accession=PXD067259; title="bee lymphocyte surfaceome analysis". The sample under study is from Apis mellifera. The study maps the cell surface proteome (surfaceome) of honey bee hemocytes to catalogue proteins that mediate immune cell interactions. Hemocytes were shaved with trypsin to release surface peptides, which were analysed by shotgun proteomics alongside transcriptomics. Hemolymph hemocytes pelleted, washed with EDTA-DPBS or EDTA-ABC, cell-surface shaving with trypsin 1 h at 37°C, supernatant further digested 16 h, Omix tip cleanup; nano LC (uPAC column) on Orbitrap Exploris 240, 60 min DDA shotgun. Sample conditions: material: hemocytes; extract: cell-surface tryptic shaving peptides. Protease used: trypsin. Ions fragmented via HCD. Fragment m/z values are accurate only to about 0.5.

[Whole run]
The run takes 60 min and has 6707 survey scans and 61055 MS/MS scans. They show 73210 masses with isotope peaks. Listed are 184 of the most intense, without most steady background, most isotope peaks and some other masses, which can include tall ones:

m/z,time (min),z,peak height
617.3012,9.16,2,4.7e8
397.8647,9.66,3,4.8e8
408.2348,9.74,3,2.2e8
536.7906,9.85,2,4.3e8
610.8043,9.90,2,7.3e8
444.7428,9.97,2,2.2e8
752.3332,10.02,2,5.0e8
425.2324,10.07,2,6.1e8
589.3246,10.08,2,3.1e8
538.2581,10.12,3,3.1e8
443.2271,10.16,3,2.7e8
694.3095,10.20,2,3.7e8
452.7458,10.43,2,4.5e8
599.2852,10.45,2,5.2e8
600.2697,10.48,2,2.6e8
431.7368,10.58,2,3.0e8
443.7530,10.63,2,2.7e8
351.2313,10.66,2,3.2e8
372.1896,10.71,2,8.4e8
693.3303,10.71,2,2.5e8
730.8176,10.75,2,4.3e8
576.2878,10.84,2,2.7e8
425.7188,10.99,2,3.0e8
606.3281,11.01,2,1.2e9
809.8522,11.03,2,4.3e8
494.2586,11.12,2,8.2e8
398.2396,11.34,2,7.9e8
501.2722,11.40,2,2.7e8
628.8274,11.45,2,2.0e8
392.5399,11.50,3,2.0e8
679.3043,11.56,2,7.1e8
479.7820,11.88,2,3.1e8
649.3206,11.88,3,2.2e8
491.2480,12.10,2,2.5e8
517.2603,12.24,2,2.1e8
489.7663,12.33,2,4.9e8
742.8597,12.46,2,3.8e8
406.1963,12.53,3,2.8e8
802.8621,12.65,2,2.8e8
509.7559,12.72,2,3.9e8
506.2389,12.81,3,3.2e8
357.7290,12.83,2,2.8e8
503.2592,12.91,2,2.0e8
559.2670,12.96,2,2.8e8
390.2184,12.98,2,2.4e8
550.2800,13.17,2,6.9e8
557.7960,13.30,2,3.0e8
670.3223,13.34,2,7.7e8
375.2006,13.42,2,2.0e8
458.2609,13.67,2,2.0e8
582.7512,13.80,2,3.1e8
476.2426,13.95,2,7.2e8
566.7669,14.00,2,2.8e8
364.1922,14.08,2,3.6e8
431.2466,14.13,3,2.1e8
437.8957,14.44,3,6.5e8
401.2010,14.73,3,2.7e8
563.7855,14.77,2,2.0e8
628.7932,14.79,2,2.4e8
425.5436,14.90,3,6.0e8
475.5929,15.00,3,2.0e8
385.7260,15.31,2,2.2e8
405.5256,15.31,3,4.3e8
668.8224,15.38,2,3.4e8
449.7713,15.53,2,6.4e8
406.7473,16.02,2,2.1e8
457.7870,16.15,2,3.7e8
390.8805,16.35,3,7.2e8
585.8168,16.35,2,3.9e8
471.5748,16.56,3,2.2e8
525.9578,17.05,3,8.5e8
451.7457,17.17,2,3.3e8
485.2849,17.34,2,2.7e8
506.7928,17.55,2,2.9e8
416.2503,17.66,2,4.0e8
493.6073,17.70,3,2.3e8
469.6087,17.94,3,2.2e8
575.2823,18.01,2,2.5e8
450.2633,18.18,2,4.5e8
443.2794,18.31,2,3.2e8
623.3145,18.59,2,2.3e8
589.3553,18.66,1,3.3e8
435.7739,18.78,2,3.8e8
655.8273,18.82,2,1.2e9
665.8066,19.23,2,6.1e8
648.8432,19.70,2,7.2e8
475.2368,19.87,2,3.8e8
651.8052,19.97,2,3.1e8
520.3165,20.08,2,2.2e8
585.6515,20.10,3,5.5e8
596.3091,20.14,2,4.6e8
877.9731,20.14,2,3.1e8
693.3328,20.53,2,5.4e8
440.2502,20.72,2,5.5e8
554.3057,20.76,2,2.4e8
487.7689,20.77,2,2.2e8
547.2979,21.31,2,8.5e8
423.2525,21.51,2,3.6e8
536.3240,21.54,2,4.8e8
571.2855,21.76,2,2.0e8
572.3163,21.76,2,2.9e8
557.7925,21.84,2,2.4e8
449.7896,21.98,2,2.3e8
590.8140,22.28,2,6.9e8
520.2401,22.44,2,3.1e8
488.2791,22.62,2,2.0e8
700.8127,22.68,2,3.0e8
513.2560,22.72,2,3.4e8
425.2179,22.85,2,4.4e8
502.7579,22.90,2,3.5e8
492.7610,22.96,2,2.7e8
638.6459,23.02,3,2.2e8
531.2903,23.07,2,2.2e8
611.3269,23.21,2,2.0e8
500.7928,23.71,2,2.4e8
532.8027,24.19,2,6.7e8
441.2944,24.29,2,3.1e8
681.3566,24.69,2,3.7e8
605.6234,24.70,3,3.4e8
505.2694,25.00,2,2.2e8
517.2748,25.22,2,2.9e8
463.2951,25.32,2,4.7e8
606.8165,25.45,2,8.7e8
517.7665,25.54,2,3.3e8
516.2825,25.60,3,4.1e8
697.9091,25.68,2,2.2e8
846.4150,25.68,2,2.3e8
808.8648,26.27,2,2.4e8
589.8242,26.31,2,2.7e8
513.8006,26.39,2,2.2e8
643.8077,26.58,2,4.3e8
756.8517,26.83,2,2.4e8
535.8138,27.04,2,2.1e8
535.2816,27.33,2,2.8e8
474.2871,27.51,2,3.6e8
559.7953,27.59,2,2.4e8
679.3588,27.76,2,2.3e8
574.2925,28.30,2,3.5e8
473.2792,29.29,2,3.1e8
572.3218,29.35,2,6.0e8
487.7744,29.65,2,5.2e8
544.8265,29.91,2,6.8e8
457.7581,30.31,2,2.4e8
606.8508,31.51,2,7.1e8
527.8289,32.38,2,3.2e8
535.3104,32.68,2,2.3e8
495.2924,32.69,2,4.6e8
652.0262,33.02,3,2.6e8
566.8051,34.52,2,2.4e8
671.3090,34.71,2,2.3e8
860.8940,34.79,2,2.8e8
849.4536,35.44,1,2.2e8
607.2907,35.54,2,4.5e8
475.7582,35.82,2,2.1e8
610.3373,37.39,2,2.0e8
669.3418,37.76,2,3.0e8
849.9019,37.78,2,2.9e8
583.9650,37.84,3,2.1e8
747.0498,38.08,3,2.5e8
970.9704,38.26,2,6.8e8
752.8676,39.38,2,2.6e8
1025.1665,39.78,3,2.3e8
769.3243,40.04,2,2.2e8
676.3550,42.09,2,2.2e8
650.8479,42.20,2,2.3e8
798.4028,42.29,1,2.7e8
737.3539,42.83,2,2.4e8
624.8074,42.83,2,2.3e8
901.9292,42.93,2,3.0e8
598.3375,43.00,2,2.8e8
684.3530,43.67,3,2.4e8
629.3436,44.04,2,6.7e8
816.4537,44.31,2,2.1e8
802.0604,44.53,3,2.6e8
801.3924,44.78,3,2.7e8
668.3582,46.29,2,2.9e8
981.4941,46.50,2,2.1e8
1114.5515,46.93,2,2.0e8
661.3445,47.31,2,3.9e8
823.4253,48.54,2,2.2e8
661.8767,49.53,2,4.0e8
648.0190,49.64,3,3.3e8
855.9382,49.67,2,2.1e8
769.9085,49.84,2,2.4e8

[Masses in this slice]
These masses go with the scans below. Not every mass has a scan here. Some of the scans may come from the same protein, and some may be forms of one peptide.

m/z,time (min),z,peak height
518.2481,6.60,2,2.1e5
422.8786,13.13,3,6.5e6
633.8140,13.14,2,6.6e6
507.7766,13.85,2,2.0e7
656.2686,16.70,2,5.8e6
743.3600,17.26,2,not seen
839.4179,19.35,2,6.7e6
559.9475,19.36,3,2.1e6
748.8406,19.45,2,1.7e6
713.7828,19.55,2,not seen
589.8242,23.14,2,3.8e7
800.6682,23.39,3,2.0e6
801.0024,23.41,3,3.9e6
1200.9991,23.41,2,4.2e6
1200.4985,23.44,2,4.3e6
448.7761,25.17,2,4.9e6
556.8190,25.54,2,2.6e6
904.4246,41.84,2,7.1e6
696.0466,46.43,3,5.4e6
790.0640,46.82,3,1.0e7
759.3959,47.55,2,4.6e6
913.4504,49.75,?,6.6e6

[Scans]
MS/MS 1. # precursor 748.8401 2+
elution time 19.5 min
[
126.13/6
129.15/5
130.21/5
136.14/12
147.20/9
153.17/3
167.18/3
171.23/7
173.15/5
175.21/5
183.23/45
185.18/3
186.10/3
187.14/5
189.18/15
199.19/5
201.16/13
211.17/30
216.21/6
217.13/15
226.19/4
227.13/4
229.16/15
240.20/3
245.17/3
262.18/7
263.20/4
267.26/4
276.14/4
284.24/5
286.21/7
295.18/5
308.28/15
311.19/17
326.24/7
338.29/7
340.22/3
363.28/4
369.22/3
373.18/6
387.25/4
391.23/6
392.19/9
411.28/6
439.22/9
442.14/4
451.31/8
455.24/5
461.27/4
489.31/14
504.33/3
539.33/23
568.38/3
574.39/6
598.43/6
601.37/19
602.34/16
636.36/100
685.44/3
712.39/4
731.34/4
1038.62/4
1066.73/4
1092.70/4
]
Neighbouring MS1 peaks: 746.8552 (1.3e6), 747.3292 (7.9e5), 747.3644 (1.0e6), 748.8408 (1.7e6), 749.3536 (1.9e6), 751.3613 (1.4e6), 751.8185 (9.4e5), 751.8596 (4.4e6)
Peak assignments: 129.15 y1-H2O, 147.20 y1, 189.18 a2, 199.19 b2-H2O, 217.13 b2, 245.17 y2-NH3, 262.18 y2, 276.14 a3, 286.21 b3-H2O, 373.18 y3-H2O, 387.25 b4-H2O, 391.23 y3, 439.22 y7^2, 504.33 y4, 601.37 y5, 712.39 y6-NH3, 1092.70 y9
Proposed sequence: SESTSEFQPLEDK
Match confidence: 0.99

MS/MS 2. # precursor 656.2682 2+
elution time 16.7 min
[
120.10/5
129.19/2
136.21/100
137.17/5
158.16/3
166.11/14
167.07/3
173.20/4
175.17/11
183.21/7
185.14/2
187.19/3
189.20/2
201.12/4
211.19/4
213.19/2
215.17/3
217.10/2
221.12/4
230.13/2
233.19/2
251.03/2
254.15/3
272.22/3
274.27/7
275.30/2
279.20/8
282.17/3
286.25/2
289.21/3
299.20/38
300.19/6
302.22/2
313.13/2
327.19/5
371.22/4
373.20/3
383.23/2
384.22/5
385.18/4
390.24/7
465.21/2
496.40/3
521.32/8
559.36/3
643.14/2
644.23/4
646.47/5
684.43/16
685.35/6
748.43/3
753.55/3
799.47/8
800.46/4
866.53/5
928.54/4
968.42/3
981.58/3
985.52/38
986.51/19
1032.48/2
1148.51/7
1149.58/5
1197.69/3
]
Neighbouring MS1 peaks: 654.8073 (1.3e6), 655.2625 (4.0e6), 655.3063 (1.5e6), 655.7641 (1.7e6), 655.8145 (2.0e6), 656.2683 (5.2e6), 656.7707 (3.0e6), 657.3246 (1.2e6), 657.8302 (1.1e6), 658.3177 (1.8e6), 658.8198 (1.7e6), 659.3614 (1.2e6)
Peak assignments: 158.16 y1-NH3, 175.17 y1, 272.22 y2-NH3, 289.21 y2, 299.20 a2, 327.19 b2, 373.20 y3-NH3, 384.22 b3, 390.24 y3, 521.32 y4, 684.43 y5, 685.35 y5 isotope, 799.47 y6, 800.46 y6 isotope, 928.54 y7, 968.42 y8-NH3, 985.52 y8, 986.51 y8 isotope, 1148.51 y9, 1149.58 y9 isotope
Proposed sequence: YYGEDYMTNR
Match confidence: 0.99

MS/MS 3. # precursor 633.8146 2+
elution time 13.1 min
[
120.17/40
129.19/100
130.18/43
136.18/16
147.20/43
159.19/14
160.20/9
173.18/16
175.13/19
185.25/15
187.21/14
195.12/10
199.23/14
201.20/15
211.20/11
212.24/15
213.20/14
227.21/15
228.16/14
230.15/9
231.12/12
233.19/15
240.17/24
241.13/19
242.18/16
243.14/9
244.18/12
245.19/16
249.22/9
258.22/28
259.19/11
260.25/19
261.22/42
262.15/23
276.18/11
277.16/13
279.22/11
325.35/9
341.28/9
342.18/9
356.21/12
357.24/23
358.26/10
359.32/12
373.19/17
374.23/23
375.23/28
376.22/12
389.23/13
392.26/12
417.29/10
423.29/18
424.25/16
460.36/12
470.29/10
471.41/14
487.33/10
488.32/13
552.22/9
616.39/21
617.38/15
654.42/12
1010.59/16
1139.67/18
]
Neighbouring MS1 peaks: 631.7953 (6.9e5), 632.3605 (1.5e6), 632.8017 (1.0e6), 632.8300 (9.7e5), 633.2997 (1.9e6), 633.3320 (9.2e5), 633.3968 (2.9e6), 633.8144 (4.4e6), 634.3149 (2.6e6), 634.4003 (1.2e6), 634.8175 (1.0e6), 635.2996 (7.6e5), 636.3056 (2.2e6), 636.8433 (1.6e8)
Peak assignments: 120.17 imm F, 129.19 y1-H2O, 147.20 y1, 230.15 a2, 240.17 b2-H2O, 258.22 b2, 276.18 y2, 356.21 b3-NH3, 373.19 b3, 423.29 y3, 552.22 y4
Proposed sequence: KEDLQTEFEK
Match confidence: 0.99

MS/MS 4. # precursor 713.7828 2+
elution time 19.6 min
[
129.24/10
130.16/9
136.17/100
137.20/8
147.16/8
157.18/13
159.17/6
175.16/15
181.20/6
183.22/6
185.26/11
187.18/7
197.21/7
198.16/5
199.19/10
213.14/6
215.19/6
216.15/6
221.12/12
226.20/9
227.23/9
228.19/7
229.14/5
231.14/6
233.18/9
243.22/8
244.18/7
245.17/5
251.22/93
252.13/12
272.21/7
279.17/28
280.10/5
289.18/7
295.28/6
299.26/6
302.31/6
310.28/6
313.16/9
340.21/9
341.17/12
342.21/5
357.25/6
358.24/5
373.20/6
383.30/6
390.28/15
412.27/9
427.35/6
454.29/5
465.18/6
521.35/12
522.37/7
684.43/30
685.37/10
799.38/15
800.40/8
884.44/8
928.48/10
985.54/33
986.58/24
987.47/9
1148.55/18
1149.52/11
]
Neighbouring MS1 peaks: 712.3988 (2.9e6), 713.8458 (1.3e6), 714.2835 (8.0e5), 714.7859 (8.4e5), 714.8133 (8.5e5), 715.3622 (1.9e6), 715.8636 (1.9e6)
Against scan 2, the neutral mass is about 115.03 Da heavier. The peaks in common include scan 2's y2, y3, y4, y5, y6, y7, y8 and y9.
Peak assignments: 136.17 imm Y, 157.18 y1-H2O, 175.16 y1, 251.22 a2, 272.21 y2-NH3, 279.17 b2, 289.18 y2, 373.20 y3-NH3, 390.28 y3, 521.35 y4, 684.43 y5, 685.37 y5 isotope, 799.38 y6, 800.40 y6 isotope, 928.48 y7, 985.54 y8, 986.58 y8 isotope, 1148.55 y9, 1149.52 y9 isotope
Proposed sequence: DYYGEDYMTNR
Match confidence: 0.99

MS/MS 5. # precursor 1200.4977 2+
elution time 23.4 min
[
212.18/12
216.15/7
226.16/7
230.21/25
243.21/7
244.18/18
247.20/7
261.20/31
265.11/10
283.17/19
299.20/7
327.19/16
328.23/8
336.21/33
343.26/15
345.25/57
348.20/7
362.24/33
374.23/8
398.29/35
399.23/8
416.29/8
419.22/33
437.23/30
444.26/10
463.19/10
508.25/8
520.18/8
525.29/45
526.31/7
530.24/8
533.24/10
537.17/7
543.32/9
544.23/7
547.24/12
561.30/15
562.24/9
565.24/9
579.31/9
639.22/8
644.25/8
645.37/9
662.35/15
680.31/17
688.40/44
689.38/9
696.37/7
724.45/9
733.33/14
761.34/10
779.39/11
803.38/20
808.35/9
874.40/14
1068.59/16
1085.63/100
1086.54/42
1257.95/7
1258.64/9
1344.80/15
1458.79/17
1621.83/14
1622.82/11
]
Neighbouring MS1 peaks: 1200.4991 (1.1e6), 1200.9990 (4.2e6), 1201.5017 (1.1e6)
Peak assignments: 243.21 y2-H2O, 244.18 y2-NH3, 261.20 y2, 336.21 b3, 345.25 y3-NH3, 362.24 y3, 419.22 b4-H2O, 437.23 b4, 508.25 y4-NH3, 525.29 y4, 526.31 y4 isotope, 537.17 a5, 547.24 b5-H2O, 565.24 b5, 662.35 b6-H2O, 680.31 b6, 688.40 y5, 689.38 y5 isotope, 761.34 b7-H2O, 779.39 b7, 803.38 y6, 874.40 y7, 1068.59 y9-NH3, 1085.63 y9, 1086.54 y9 isotope, 1344.80 y12, 1458.79 y13, 1621.83 y14, 1622.82 y14 isotope
Proposed sequence: DGYTQDVYNSGDPNADYYTNK
Match confidence: 0.99

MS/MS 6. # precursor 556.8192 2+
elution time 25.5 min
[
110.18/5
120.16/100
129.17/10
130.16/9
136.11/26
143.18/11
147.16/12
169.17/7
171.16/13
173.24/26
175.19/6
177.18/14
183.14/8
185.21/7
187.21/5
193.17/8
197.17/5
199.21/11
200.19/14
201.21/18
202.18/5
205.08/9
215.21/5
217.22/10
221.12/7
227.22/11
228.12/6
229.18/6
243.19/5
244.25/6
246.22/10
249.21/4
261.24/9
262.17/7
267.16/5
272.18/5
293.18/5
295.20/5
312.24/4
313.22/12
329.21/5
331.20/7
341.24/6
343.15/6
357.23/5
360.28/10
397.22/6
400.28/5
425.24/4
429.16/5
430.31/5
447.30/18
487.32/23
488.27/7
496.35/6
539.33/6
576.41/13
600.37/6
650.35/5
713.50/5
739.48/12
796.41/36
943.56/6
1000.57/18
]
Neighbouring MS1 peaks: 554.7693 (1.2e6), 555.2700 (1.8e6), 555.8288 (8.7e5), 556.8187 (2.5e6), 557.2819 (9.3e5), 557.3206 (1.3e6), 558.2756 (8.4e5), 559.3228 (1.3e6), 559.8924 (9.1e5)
Peak assignments: 129.17 y1-H2O, 147.16 y1, 173.24 a2, 183.14 b2-H2O, 201.21 b2, 243.19 y2-H2O, 261.24 y2, 272.18 b3, 357.23 y6^2, 400.28 b4, 487.32 y4, 488.27 y4 isotope, 496.35 b5-NH3, 600.37 y5, 713.50 y6
Proposed sequence: SLAQILPENK
Match confidence: 0.99

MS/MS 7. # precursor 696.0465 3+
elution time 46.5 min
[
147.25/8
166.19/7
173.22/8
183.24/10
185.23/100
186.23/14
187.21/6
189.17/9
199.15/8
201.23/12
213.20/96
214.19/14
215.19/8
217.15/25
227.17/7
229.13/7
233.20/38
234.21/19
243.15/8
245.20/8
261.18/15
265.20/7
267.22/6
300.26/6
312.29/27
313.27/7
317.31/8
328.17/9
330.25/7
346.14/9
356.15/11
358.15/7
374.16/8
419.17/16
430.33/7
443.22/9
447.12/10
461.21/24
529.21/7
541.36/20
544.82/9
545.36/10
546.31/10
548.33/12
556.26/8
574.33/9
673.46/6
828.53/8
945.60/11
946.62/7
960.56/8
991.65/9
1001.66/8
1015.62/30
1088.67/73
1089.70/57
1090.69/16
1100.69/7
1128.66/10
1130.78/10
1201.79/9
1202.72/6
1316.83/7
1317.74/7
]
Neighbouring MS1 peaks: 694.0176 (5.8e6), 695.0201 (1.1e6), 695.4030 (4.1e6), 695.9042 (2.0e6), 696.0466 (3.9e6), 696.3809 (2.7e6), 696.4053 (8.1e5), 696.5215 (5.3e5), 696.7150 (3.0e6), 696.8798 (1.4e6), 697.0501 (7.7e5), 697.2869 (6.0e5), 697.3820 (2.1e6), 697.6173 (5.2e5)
Peak assignments: 147.25 y1, 185.23 a2, 213.20 b2, 217.15 y2-NH3, 234.21 y2, 312.29 b3, 330.25 y3-NH3, 541.36 y5, 544.82 y9^2, 548.33 b10^2, 828.53 y7, 991.65 y8, 1088.67 y9, 1089.70 y9 isotope, 1201.79 y10, 1202.72 y10 isotope, 1316.83 y11, 1317.74 y11 isotope
Proposed sequence: VLVISEEDLPYMRPPLSK
Match confidence: 0.99

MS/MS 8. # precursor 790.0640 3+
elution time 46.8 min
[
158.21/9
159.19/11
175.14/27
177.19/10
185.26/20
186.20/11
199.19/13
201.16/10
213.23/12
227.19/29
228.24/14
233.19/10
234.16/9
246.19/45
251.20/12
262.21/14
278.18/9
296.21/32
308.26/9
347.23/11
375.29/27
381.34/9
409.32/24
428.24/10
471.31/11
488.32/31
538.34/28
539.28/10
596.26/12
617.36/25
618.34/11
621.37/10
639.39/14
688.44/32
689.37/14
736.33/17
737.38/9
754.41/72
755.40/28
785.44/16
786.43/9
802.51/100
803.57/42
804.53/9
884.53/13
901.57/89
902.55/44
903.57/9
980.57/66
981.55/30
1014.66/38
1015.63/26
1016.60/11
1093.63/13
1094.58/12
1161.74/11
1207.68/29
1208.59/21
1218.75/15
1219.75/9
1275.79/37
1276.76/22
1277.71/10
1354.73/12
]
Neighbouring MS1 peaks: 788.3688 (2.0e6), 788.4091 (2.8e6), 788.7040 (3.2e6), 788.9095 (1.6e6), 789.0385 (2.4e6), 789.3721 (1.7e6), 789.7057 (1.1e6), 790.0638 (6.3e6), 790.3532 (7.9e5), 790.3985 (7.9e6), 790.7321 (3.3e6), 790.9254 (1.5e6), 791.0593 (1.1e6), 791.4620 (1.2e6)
Peak assignments: 158.21 y1-NH3, 159.19 b2, 175.14 y1, 246.19 y2, 278.18 b3-H2O, 296.21 b3, 375.29 y3, 381.34 a4, 409.32 b4, 471.31 y4-NH3, 488.32 y4, 538.34 b5, 539.28 b5 isotope, 617.36 y5, 618.34 y5 isotope, 621.37 b6-H2O, 639.39 b6, 688.44 y6, 689.37 y6 isotope, 736.33 b7-H2O, 737.38 b7-H2O isotope, 754.41 b7, 755.40 b7 isotope, 785.44 y7-NH3, 786.43 y7-NH3 isotope, 802.51 y7, 803.57 y7 isotope, 884.53 y8-NH3, 901.57 y8, 902.55 y8 isotope, 980.57 y18^2 or b9, 1014.66 y9, 1015.63 y9 isotope, 1093.63 b10, 1161.74 y10, 1207.68 b12, 1208.59 b12 isotope, 1218.75 y11, 1219.75 y11 isotope, 1275.79 y12, 1276.76 y12 isotope, 1354.73 b13
Proposed sequence: ASHLETDPEIGGFLVNAELEAR
Match confidence: 0.99

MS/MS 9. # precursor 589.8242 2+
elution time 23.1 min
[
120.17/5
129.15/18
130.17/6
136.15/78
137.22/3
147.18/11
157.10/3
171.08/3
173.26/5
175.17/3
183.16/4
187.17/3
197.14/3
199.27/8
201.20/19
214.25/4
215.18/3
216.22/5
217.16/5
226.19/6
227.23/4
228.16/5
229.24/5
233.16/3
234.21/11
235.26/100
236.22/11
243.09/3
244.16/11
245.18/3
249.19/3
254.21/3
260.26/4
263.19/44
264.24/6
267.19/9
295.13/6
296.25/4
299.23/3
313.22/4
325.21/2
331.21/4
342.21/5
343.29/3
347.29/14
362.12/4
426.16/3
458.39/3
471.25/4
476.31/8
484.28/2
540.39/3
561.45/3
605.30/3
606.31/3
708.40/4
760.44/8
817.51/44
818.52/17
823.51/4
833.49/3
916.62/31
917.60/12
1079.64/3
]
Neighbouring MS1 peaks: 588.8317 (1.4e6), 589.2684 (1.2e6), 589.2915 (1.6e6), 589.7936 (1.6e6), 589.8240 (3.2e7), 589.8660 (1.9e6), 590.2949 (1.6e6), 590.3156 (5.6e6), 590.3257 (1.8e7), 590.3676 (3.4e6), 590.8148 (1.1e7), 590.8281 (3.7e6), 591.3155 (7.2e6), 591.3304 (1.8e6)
Peak assignments: 129.15 y1-H2O, 136.15 imm Y, 147.18 y1, 235.26 a2, 260.26 y2, 263.19 b2, 347.29 y3, 540.39 y10^2, 760.44 y7, 817.51 y8, 818.52 y8 isotope, 916.62 y9, 917.60 y9 isotope, 1079.64 y10
Proposed sequence: VYVGGLNESIK
Match confidence: 0.98

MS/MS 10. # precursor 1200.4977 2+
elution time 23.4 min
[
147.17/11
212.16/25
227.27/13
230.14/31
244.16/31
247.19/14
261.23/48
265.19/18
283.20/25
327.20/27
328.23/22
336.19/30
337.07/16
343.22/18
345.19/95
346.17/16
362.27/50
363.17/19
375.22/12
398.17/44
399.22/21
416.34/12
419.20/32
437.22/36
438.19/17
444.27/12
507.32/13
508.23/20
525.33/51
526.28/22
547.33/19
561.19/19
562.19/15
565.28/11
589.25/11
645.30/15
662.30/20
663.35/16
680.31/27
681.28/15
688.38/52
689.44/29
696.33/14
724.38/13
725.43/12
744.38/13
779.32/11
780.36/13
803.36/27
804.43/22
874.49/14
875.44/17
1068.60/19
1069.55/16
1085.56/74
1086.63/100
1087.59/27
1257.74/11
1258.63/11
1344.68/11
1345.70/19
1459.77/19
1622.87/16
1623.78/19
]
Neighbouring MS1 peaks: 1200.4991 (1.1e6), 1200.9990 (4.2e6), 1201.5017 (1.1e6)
Same precursor as scan 5 and at about the same time. Recurring here: scan 5's y2, y3, y4, y5, y6, y7, y9 and y12.
Peak assignments: 147.17 y1, 244.16 y2-NH3, 261.23 y2, 336.19 b3, 345.19 y3-NH3, 362.27 y3, 419.20 b4-H2O, 437.22 b4, 507.32 y4-H2O, 508.23 y4-NH3, 525.33 y4, 526.28 y4 isotope, 547.33 b5-H2O, 565.28 b5, 662.30 b6-H2O, 680.31 b6, 681.28 b6 isotope, 688.38 y5, 689.44 y5 isotope, 779.32 b7, 803.36 y6, 874.49 y7, 1068.60 y9-NH3, 1069.55 y9-NH3 isotope, 1085.56 y9, 1257.74 y11, 1344.68 y12
Proposed sequence: DGYTQDVYNSGDPNADYYTNK
Match confidence: 0.99

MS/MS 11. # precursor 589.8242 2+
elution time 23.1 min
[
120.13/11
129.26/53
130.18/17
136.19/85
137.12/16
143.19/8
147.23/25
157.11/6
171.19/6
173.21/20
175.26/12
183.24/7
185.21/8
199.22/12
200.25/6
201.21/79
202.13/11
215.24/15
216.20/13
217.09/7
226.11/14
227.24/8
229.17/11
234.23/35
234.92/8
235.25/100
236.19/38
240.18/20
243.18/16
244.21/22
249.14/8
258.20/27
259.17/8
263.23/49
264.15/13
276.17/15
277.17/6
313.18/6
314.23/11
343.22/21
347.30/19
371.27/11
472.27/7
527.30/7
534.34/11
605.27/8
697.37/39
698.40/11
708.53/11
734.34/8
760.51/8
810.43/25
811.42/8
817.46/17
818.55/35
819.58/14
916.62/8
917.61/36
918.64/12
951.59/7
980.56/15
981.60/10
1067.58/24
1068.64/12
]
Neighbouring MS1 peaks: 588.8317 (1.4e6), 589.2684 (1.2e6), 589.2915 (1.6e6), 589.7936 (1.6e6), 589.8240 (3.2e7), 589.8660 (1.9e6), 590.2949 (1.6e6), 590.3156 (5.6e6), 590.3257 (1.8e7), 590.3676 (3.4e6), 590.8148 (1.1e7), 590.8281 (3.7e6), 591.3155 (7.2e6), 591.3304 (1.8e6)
Same precursor as scan 9 and at about the same time. Shared peaks include that scan's b2, y1, y3, y7, y8 and y9.
Peak assignments: 129.26 y1-H2O, 136.19 imm Y, 147.23 y1, 235.25 a2, 243.18 y2-NH3, 263.23 b2, 347.30 y3, 760.51 y7, 817.46 y8, 916.62 y9
Proposed sequence: VYVGGLNESIK
Match confidence: 0.75
Alternative assignments: VYVGGLNEISK, 0.25

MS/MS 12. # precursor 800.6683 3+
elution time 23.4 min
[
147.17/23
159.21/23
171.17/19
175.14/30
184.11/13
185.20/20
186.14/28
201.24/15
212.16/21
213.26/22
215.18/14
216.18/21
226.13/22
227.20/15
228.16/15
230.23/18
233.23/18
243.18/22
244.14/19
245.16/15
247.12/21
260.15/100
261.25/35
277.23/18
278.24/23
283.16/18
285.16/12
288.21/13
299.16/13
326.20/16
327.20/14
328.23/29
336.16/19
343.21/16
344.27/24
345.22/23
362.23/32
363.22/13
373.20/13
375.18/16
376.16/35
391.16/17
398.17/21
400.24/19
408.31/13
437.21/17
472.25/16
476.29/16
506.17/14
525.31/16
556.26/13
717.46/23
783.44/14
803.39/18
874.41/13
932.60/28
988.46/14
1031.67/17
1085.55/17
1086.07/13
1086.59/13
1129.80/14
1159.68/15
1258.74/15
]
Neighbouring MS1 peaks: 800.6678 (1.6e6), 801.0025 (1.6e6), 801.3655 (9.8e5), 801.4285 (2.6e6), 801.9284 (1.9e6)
Same neutral mass as scan 5, at another charge and at about the same time. The peaks in common include scan 5's b3, b4, y3, y4, y6, y7 and y9.
Peak assignments: 147.17 y1, 243.18 y2-H2O, 336.16 b3, 344.27 y3-H2O, 362.23 y3, 437.21 b4, 525.31 y4, 803.39 y6, 874.41 y7, 988.46 y8, 1085.55 y9
Proposed sequence: DGYTQDVYNSGDPNADYYTNK
Match confidence: 0.99

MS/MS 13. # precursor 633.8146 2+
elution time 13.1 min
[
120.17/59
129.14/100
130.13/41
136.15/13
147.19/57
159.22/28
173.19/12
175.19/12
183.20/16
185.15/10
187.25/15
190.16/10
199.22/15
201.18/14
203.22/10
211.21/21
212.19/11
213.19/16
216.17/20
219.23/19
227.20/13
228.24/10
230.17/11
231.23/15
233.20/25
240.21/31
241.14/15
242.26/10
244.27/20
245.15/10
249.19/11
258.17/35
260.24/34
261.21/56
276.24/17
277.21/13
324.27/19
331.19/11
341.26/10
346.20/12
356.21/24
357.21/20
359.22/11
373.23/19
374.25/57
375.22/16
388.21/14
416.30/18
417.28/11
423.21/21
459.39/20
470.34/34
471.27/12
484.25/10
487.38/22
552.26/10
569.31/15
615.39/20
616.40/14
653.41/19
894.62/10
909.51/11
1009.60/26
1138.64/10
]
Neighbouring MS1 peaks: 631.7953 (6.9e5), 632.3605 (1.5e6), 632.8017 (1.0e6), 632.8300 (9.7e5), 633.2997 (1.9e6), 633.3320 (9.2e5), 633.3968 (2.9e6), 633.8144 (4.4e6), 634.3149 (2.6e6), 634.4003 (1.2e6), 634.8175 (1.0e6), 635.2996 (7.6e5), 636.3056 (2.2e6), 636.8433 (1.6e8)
Same precursor as scan 3 and at about the same time. Recurring here: scan 3's b2, b3, y1, y2, y3 and y4.
Peak assignments: 120.17 imm F, 129.14 y1-H2O, 147.19 y1, 230.17 a2, 240.21 b2-H2O, 258.17 b2, 276.24 y2, 356.21 b3-NH3, 373.23 b3, 423.21 y3, 552.26 y4, 653.41 y5, 894.62 y7, 1009.60 y8, 1138.64 y9
Proposed sequence: KEDLQTEFEK
Match confidence: 0.99

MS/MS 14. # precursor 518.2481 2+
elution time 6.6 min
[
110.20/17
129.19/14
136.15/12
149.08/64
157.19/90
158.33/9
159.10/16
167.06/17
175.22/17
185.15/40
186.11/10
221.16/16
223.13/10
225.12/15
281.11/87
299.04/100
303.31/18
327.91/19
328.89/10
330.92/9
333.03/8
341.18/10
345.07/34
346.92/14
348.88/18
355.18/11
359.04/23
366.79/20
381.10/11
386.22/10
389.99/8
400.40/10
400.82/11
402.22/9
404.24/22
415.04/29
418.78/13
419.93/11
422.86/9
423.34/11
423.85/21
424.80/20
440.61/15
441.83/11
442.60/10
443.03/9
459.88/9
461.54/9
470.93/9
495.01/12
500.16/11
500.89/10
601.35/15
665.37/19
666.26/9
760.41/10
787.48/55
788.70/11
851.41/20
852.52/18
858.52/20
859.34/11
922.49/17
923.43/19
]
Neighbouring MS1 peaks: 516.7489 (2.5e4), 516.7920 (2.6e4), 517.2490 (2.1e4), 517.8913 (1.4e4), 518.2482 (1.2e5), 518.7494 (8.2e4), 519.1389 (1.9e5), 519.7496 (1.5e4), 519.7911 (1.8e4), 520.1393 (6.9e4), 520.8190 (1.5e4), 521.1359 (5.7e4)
Peak assignments: 157.19 a2, 175.22 y1, 185.15 b2, 303.31 y3, 404.24 y4, 665.37 y6, 666.26 y6 isotope, 851.41 y8, 922.49 y9
Proposed sequence: LAGENM[Oxidation]TGAR
Match confidence: 0.80

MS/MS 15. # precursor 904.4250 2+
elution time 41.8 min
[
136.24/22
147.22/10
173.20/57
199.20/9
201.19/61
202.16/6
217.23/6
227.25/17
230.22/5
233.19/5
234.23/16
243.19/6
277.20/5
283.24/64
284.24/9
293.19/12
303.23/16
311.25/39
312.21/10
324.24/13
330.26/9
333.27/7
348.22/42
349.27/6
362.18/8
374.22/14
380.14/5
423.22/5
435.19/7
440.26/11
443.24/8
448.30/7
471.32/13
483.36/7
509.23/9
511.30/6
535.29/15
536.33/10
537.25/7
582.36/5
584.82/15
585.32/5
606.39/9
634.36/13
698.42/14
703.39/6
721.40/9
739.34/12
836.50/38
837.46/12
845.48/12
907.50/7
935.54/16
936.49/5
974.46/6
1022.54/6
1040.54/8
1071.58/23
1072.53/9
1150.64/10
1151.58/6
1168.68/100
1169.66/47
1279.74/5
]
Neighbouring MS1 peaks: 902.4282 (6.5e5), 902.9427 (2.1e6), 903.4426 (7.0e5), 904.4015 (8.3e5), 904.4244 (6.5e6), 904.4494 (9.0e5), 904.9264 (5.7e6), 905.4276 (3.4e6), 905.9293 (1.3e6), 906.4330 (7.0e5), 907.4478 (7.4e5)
Peak assignments: 136.24 imm Y, 147.22 y1, 173.20 a2, 201.19 b2, 217.23 y2-NH3, 234.23 y2, 330.26 b3-H2O, 333.27 y3, 348.22 b3, 423.22 y7^2, 448.30 y4, 483.36 a4, 511.30 b4, 535.29 y5, 584.82 y10^2, 698.42 y6, 845.48 y7, 935.54 a8, 974.46 y8, 1071.58 y9, 1072.53 y9 isotope, 1150.64 y10-H2O, 1168.68 y10, 1169.66 y10 isotope, 1279.74 y11-H2O
Proposed sequence: SIFYEPPEFYSDVSK
Match confidence: 0.99

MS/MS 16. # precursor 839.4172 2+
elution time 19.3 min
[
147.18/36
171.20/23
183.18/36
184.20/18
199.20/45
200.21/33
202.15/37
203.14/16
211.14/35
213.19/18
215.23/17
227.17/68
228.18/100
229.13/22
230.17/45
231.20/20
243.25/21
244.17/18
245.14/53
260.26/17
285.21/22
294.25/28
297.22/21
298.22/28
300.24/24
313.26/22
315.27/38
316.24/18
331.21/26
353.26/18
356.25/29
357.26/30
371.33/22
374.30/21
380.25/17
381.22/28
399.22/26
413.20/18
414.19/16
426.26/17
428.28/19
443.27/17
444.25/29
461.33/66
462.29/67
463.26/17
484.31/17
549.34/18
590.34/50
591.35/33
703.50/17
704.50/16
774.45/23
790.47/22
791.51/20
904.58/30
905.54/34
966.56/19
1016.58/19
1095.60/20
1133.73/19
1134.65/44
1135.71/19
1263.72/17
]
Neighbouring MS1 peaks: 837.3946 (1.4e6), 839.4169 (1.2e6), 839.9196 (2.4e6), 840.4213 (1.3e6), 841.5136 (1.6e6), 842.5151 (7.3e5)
Peak assignments: 147.18 y1, 211.14 b2-NH3, 228.18 b2, 243.25 y2-NH3, 260.26 y2, 297.22 b3-H2O, 298.22 b3-NH3, 315.27 b3, 356.25 y3-H2O, 357.26 y3-NH3, 374.30 y3, 399.22 b4-NH3, 443.27 y4-H2O, 461.33 y4, 590.34 y5, 703.50 y6, 774.45 b7, 790.47 y7, 904.58 y8, 1133.73 y10
Proposed sequence: LNSTETQNSIESNLK
Match confidence: 0.99

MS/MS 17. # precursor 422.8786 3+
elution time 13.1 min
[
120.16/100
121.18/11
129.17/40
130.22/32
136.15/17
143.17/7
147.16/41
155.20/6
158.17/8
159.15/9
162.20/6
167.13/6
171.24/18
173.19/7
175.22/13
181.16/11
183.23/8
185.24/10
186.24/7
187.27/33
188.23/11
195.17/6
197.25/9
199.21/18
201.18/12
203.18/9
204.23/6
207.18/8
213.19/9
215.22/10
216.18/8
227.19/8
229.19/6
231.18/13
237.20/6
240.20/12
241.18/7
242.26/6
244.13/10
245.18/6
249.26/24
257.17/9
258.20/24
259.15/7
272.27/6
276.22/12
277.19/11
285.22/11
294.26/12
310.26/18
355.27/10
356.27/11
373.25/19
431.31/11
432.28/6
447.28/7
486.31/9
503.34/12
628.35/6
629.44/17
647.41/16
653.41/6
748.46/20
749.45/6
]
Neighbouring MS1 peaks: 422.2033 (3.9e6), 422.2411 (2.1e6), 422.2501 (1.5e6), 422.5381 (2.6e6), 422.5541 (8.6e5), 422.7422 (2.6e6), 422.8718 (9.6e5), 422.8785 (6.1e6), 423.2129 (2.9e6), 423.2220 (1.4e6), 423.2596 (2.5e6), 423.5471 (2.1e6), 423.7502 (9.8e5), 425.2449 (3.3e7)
Same neutral mass as scan 3, at another charge and at about the same time. Shared peaks include that scan's b2, b3, y1 and y2.
Peak assignments: 120.16 imm F, 129.17 y1-H2O, 147.16 y1, 187.27 b3^2, 240.20 b2-H2O, 258.20 b2, 276.22 y2, 355.27 b3-H2O, 356.27 b3-NH3, 373.25 b3, 486.31 b4, 653.41 y5
Proposed sequence: KEDLQTEFEK
Match confidence: 0.95

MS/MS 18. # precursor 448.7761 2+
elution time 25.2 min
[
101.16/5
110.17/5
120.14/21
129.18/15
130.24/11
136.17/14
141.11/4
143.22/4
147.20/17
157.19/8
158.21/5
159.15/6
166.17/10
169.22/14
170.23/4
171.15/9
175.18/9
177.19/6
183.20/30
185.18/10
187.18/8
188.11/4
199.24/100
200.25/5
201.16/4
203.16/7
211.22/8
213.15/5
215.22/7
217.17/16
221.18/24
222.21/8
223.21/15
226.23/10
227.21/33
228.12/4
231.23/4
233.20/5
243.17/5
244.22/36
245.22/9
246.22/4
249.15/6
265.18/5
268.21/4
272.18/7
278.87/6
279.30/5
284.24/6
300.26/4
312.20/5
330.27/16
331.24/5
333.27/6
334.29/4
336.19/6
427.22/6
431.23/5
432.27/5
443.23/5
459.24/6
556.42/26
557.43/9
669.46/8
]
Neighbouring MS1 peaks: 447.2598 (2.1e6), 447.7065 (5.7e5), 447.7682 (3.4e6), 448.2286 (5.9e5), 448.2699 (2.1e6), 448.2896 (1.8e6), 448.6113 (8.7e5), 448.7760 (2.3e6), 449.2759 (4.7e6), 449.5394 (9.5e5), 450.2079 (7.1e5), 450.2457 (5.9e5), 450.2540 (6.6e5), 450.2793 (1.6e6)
Peak assignments: 129.18 y1-H2O, 147.20 y1, 199.24 b2-H2O, 217.17 b2, 226.23 y2-H2O, 244.22 y2, 312.20 b3-H2O, 330.27 b3, 443.23 b4
Proposed sequence: ESLIPIPK
Match confidence: 0.60

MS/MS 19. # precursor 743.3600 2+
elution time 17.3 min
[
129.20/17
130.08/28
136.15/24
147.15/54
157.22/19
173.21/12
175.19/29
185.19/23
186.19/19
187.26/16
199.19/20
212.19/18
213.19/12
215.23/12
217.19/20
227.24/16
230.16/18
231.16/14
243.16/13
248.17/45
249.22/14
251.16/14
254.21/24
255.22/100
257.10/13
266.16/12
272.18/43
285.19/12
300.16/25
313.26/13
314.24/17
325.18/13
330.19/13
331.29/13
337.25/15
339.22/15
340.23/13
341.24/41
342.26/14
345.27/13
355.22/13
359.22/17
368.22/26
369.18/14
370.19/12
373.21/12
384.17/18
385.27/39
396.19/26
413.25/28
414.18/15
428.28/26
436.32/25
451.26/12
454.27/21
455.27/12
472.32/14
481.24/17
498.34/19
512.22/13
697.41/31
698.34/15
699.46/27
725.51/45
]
Peak assignments: none made
Proposed sequence: no peptide assigned

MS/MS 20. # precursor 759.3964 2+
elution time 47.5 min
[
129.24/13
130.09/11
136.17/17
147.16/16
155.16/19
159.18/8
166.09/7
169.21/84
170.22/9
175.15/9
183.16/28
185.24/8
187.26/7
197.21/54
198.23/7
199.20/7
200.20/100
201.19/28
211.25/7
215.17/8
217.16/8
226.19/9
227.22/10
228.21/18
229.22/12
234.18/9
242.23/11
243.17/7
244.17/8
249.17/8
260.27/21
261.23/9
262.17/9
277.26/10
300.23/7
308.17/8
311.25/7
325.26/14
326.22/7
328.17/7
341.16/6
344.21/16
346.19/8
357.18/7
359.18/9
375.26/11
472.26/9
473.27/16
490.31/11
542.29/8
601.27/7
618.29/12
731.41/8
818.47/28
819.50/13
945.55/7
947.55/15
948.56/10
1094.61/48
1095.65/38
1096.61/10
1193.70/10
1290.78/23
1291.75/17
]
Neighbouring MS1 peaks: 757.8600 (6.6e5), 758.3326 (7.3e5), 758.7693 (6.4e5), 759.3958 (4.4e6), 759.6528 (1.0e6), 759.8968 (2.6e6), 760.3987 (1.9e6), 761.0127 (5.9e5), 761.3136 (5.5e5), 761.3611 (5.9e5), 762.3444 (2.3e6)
Peak assignments: 129.24 y1-H2O, 147.16 y1, 200.20 a2, 211.25 b2-NH3, 228.21 b2, 242.23 y2-H2O, 260.27 y2, 308.17 b3-NH3, 325.26 b3, 375.26 y3, 472.26 y4-H2O, 473.27 y4-NH3, 490.31 y4, 601.27 y5-NH3, 618.29 y5, 731.41 y6, 818.47 y7, 819.50 y7 isotope, 947.55 y8, 948.56 y8 isotope, 1094.61 y9, 1095.65 y9 isotope, 1193.70 y10, 1290.78 y11, 1291.75 y11 isotope
Proposed sequence: NLPVFESLQDDLK
Match confidence: 0.99

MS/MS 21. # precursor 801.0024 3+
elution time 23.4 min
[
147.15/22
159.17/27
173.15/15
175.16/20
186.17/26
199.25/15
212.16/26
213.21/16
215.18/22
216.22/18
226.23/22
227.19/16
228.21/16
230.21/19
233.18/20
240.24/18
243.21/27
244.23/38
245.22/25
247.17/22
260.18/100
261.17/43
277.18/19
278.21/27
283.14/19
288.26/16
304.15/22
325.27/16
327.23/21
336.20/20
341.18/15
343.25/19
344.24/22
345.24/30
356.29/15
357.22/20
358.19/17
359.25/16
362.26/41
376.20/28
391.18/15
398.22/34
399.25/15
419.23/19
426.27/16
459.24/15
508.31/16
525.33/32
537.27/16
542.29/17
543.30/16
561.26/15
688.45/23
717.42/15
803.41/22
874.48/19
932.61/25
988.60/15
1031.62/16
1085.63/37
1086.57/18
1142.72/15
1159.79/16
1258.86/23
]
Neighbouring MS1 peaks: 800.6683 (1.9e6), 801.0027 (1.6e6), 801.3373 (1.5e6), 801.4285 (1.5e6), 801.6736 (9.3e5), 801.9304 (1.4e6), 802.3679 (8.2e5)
Peak assignments: 147.15 y1, 173.15 b2, 243.21 y2-H2O, 244.23 y2-NH3, 261.17 y2, 336.20 b3, 344.24 y3-H2O, 362.26 y3, 419.23 b4-H2O, 508.31 y4-NH3, 525.33 y4, 537.27 a5, 688.45 y5, 803.41 y6, 874.48 y7, 988.60 y8, 1085.63 y9, 1086.57 y9 isotope
Proposed sequence: DGYTQDVYNSGDPNADYYTNK with an M+1 precursor
Match confidence: 0.99

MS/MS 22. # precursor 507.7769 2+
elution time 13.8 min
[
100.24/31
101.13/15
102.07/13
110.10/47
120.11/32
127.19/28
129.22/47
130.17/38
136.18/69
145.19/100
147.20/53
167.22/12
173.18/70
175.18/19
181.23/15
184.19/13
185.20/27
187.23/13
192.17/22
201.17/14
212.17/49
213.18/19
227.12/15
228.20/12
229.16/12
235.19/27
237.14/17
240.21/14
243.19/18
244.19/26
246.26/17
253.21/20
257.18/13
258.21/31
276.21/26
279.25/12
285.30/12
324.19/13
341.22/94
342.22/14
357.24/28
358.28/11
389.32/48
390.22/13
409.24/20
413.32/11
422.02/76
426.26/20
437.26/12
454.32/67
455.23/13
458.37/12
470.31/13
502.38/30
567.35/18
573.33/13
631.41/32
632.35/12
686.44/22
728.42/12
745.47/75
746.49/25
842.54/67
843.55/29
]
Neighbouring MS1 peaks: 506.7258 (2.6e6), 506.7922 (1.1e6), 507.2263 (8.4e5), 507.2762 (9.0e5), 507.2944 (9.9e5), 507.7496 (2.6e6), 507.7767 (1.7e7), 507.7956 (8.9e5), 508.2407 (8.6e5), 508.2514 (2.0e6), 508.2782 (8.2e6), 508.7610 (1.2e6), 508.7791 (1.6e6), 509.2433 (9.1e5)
Peak assignments: 129.22 y1-H2O, 145.19 a2, 147.20 y1, 173.18 b2, 276.21 y2, 389.32 y3, 390.22 y3 isotope, 422.02 y7^2, 502.38 y4, 631.41 y5, 632.35 y5 isotope, 728.42 y6-NH3, 745.47 y6, 746.49 y6 isotope, 842.54 y7, 843.55 y7 isotope
Proposed sequence: ATPNEILEK
Match confidence: 0.99

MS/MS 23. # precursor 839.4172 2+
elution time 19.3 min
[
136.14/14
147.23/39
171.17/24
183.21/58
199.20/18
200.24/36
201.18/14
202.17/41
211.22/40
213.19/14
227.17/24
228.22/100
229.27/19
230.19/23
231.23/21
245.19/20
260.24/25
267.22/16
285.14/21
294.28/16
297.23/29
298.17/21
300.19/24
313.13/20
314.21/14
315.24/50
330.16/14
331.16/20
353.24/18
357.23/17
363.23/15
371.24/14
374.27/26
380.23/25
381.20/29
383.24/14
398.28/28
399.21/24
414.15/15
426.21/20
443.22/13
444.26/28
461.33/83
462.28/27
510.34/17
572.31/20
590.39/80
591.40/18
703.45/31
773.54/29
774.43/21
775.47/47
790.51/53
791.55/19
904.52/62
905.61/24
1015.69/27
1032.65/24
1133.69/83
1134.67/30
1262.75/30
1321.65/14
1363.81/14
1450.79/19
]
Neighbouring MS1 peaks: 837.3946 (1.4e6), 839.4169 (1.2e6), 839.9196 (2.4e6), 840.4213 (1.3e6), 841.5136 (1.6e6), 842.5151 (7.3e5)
Same precursor as scan 16 and at about the same time. Shared peaks include that scan's y2, y3, y4, y5, y6, y7, y8 and y10.
Peak assignments: 147.23 y1, 200.24 a2, 211.22 b2-NH3, 228.22 b2, 260.24 y2, 297.23 b3-H2O, 315.24 b3, 357.23 y3-NH3, 374.27 y3, 398.28 b4-H2O, 461.33 y4, 462.28 y4 isotope, 572.31 y5-H2O, 590.39 y5, 591.40 y5 isotope, 703.45 y6, 790.51 y7, 791.55 y7 isotope, 904.52 y8, 905.61 y8 isotope, 1032.65 y9, 1133.69 y10, 1134.67 y10 isotope, 1262.75 y11, 1363.81 y12, 1450.79 y13
Proposed sequence: LNSTETQNSIESNLK
Match confidence: 0.99

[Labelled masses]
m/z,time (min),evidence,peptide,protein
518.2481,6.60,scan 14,LAGENM[Oxidation]TGAR (uncertain),"Apoptosis-inducing factor 1, mitochondrial (A0A7M7GQU6), if the peptide is right"
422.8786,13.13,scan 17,KEDLQTEFEK,RNA-binding protein Rsf1 (A0A7M7GR96)
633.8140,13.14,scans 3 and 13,KEDLQTEFEK,RNA-binding protein Rsf1 (A0A7M7GR96)
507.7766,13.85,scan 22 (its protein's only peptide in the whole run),ATPNEILEK,Ceramide synthase 6 (A0A7M7MX52) (rests on one peptide)
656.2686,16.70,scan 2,YYGEDYMTNR,RNA-binding protein Rsf1 (A0A7M7GR96)
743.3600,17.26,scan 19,unlabelled,-
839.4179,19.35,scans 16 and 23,LNSTETQNSIESNLK,"Apoptosis-inducing factor 1, mitochondrial (A0A7M7GQU6)"
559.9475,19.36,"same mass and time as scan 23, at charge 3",LNSTETQNSIESNLK,"Apoptosis-inducing factor 1, mitochondrial (A0A7M7GQU6)"
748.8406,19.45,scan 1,SESTSEFQPLEDK,Gfat2
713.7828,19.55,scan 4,DYYGEDYMTNR,RNA-binding protein Rsf1 (A0A7M7GR96)
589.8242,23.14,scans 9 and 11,VYVGGLNESIK,RNA-binding protein Rsf1 (A0A7M7GR96)
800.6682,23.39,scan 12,DGYTQDVYNSGDPNADYYTNK,RNA-binding protein Rsf1 (A0A7M7GR96)
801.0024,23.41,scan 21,DGYTQDVYNSGDPNADYYTNK with an M+1 precursor,RNA-binding protein Rsf1 (A0A7M7GR96)
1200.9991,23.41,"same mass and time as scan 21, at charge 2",DGYTQDVYNSGDPNADYYTNK with an M+1 precursor,RNA-binding protein Rsf1 (A0A7M7GR96)
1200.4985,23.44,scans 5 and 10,DGYTQDVYNSGDPNADYYTNK,RNA-binding protein Rsf1 (A0A7M7GR96)
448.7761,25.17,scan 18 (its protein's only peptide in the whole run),ESLIPIPK (uncertain),"General transcription factor 3C polypeptide 1 (A0A7M7GSR4), if the peptide is right (rests on one peptide)"
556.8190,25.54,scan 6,SLAQILPENK,"Apoptosis-inducing factor 1, mitochondrial (A0A7M7GQU6)"
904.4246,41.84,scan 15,SIFYEPPEFYSDVSK,"Apoptosis-inducing factor 1, mitochondrial (A0A7M7GQU6)"
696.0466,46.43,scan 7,VLVISEEDLPYMRPPLSK,"Apoptosis-inducing factor 1, mitochondrial (A0A7M7GQU6)"
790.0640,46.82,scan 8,ASHLETDPEIGGFLVNAELEAR,"Apoptosis-inducing factor 1, mitochondrial (A0A7M7GQU6)"
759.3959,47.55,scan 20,NLPVFESLQDDLK,"Apoptosis-inducing factor 1, mitochondrial (A0A7M7GQU6)"
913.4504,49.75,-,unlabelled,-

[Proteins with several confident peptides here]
- Scans 2, 3, 4, 5, 9, 10, 12, 13, 17 and 21: 5 peptides of RNA-binding protein Rsf1 (LOC413508, A0A7M7GR96). These scans cover residues 9-29, 138-148 and 156-176 of its 201 residues. Scan 11 may belong here too.
- Scans 6, 7, 8, 15, 16, 20 and 23: 6 peptides of Apoptosis-inducing factor 1, mitochondrial (LOC412212, A0A7M7GQU6). These scans cover residues 201-218, 243-257, 307-319, 361-370, 451-472 and 574-588 of its 661 residues. Scan 14 may belong here too.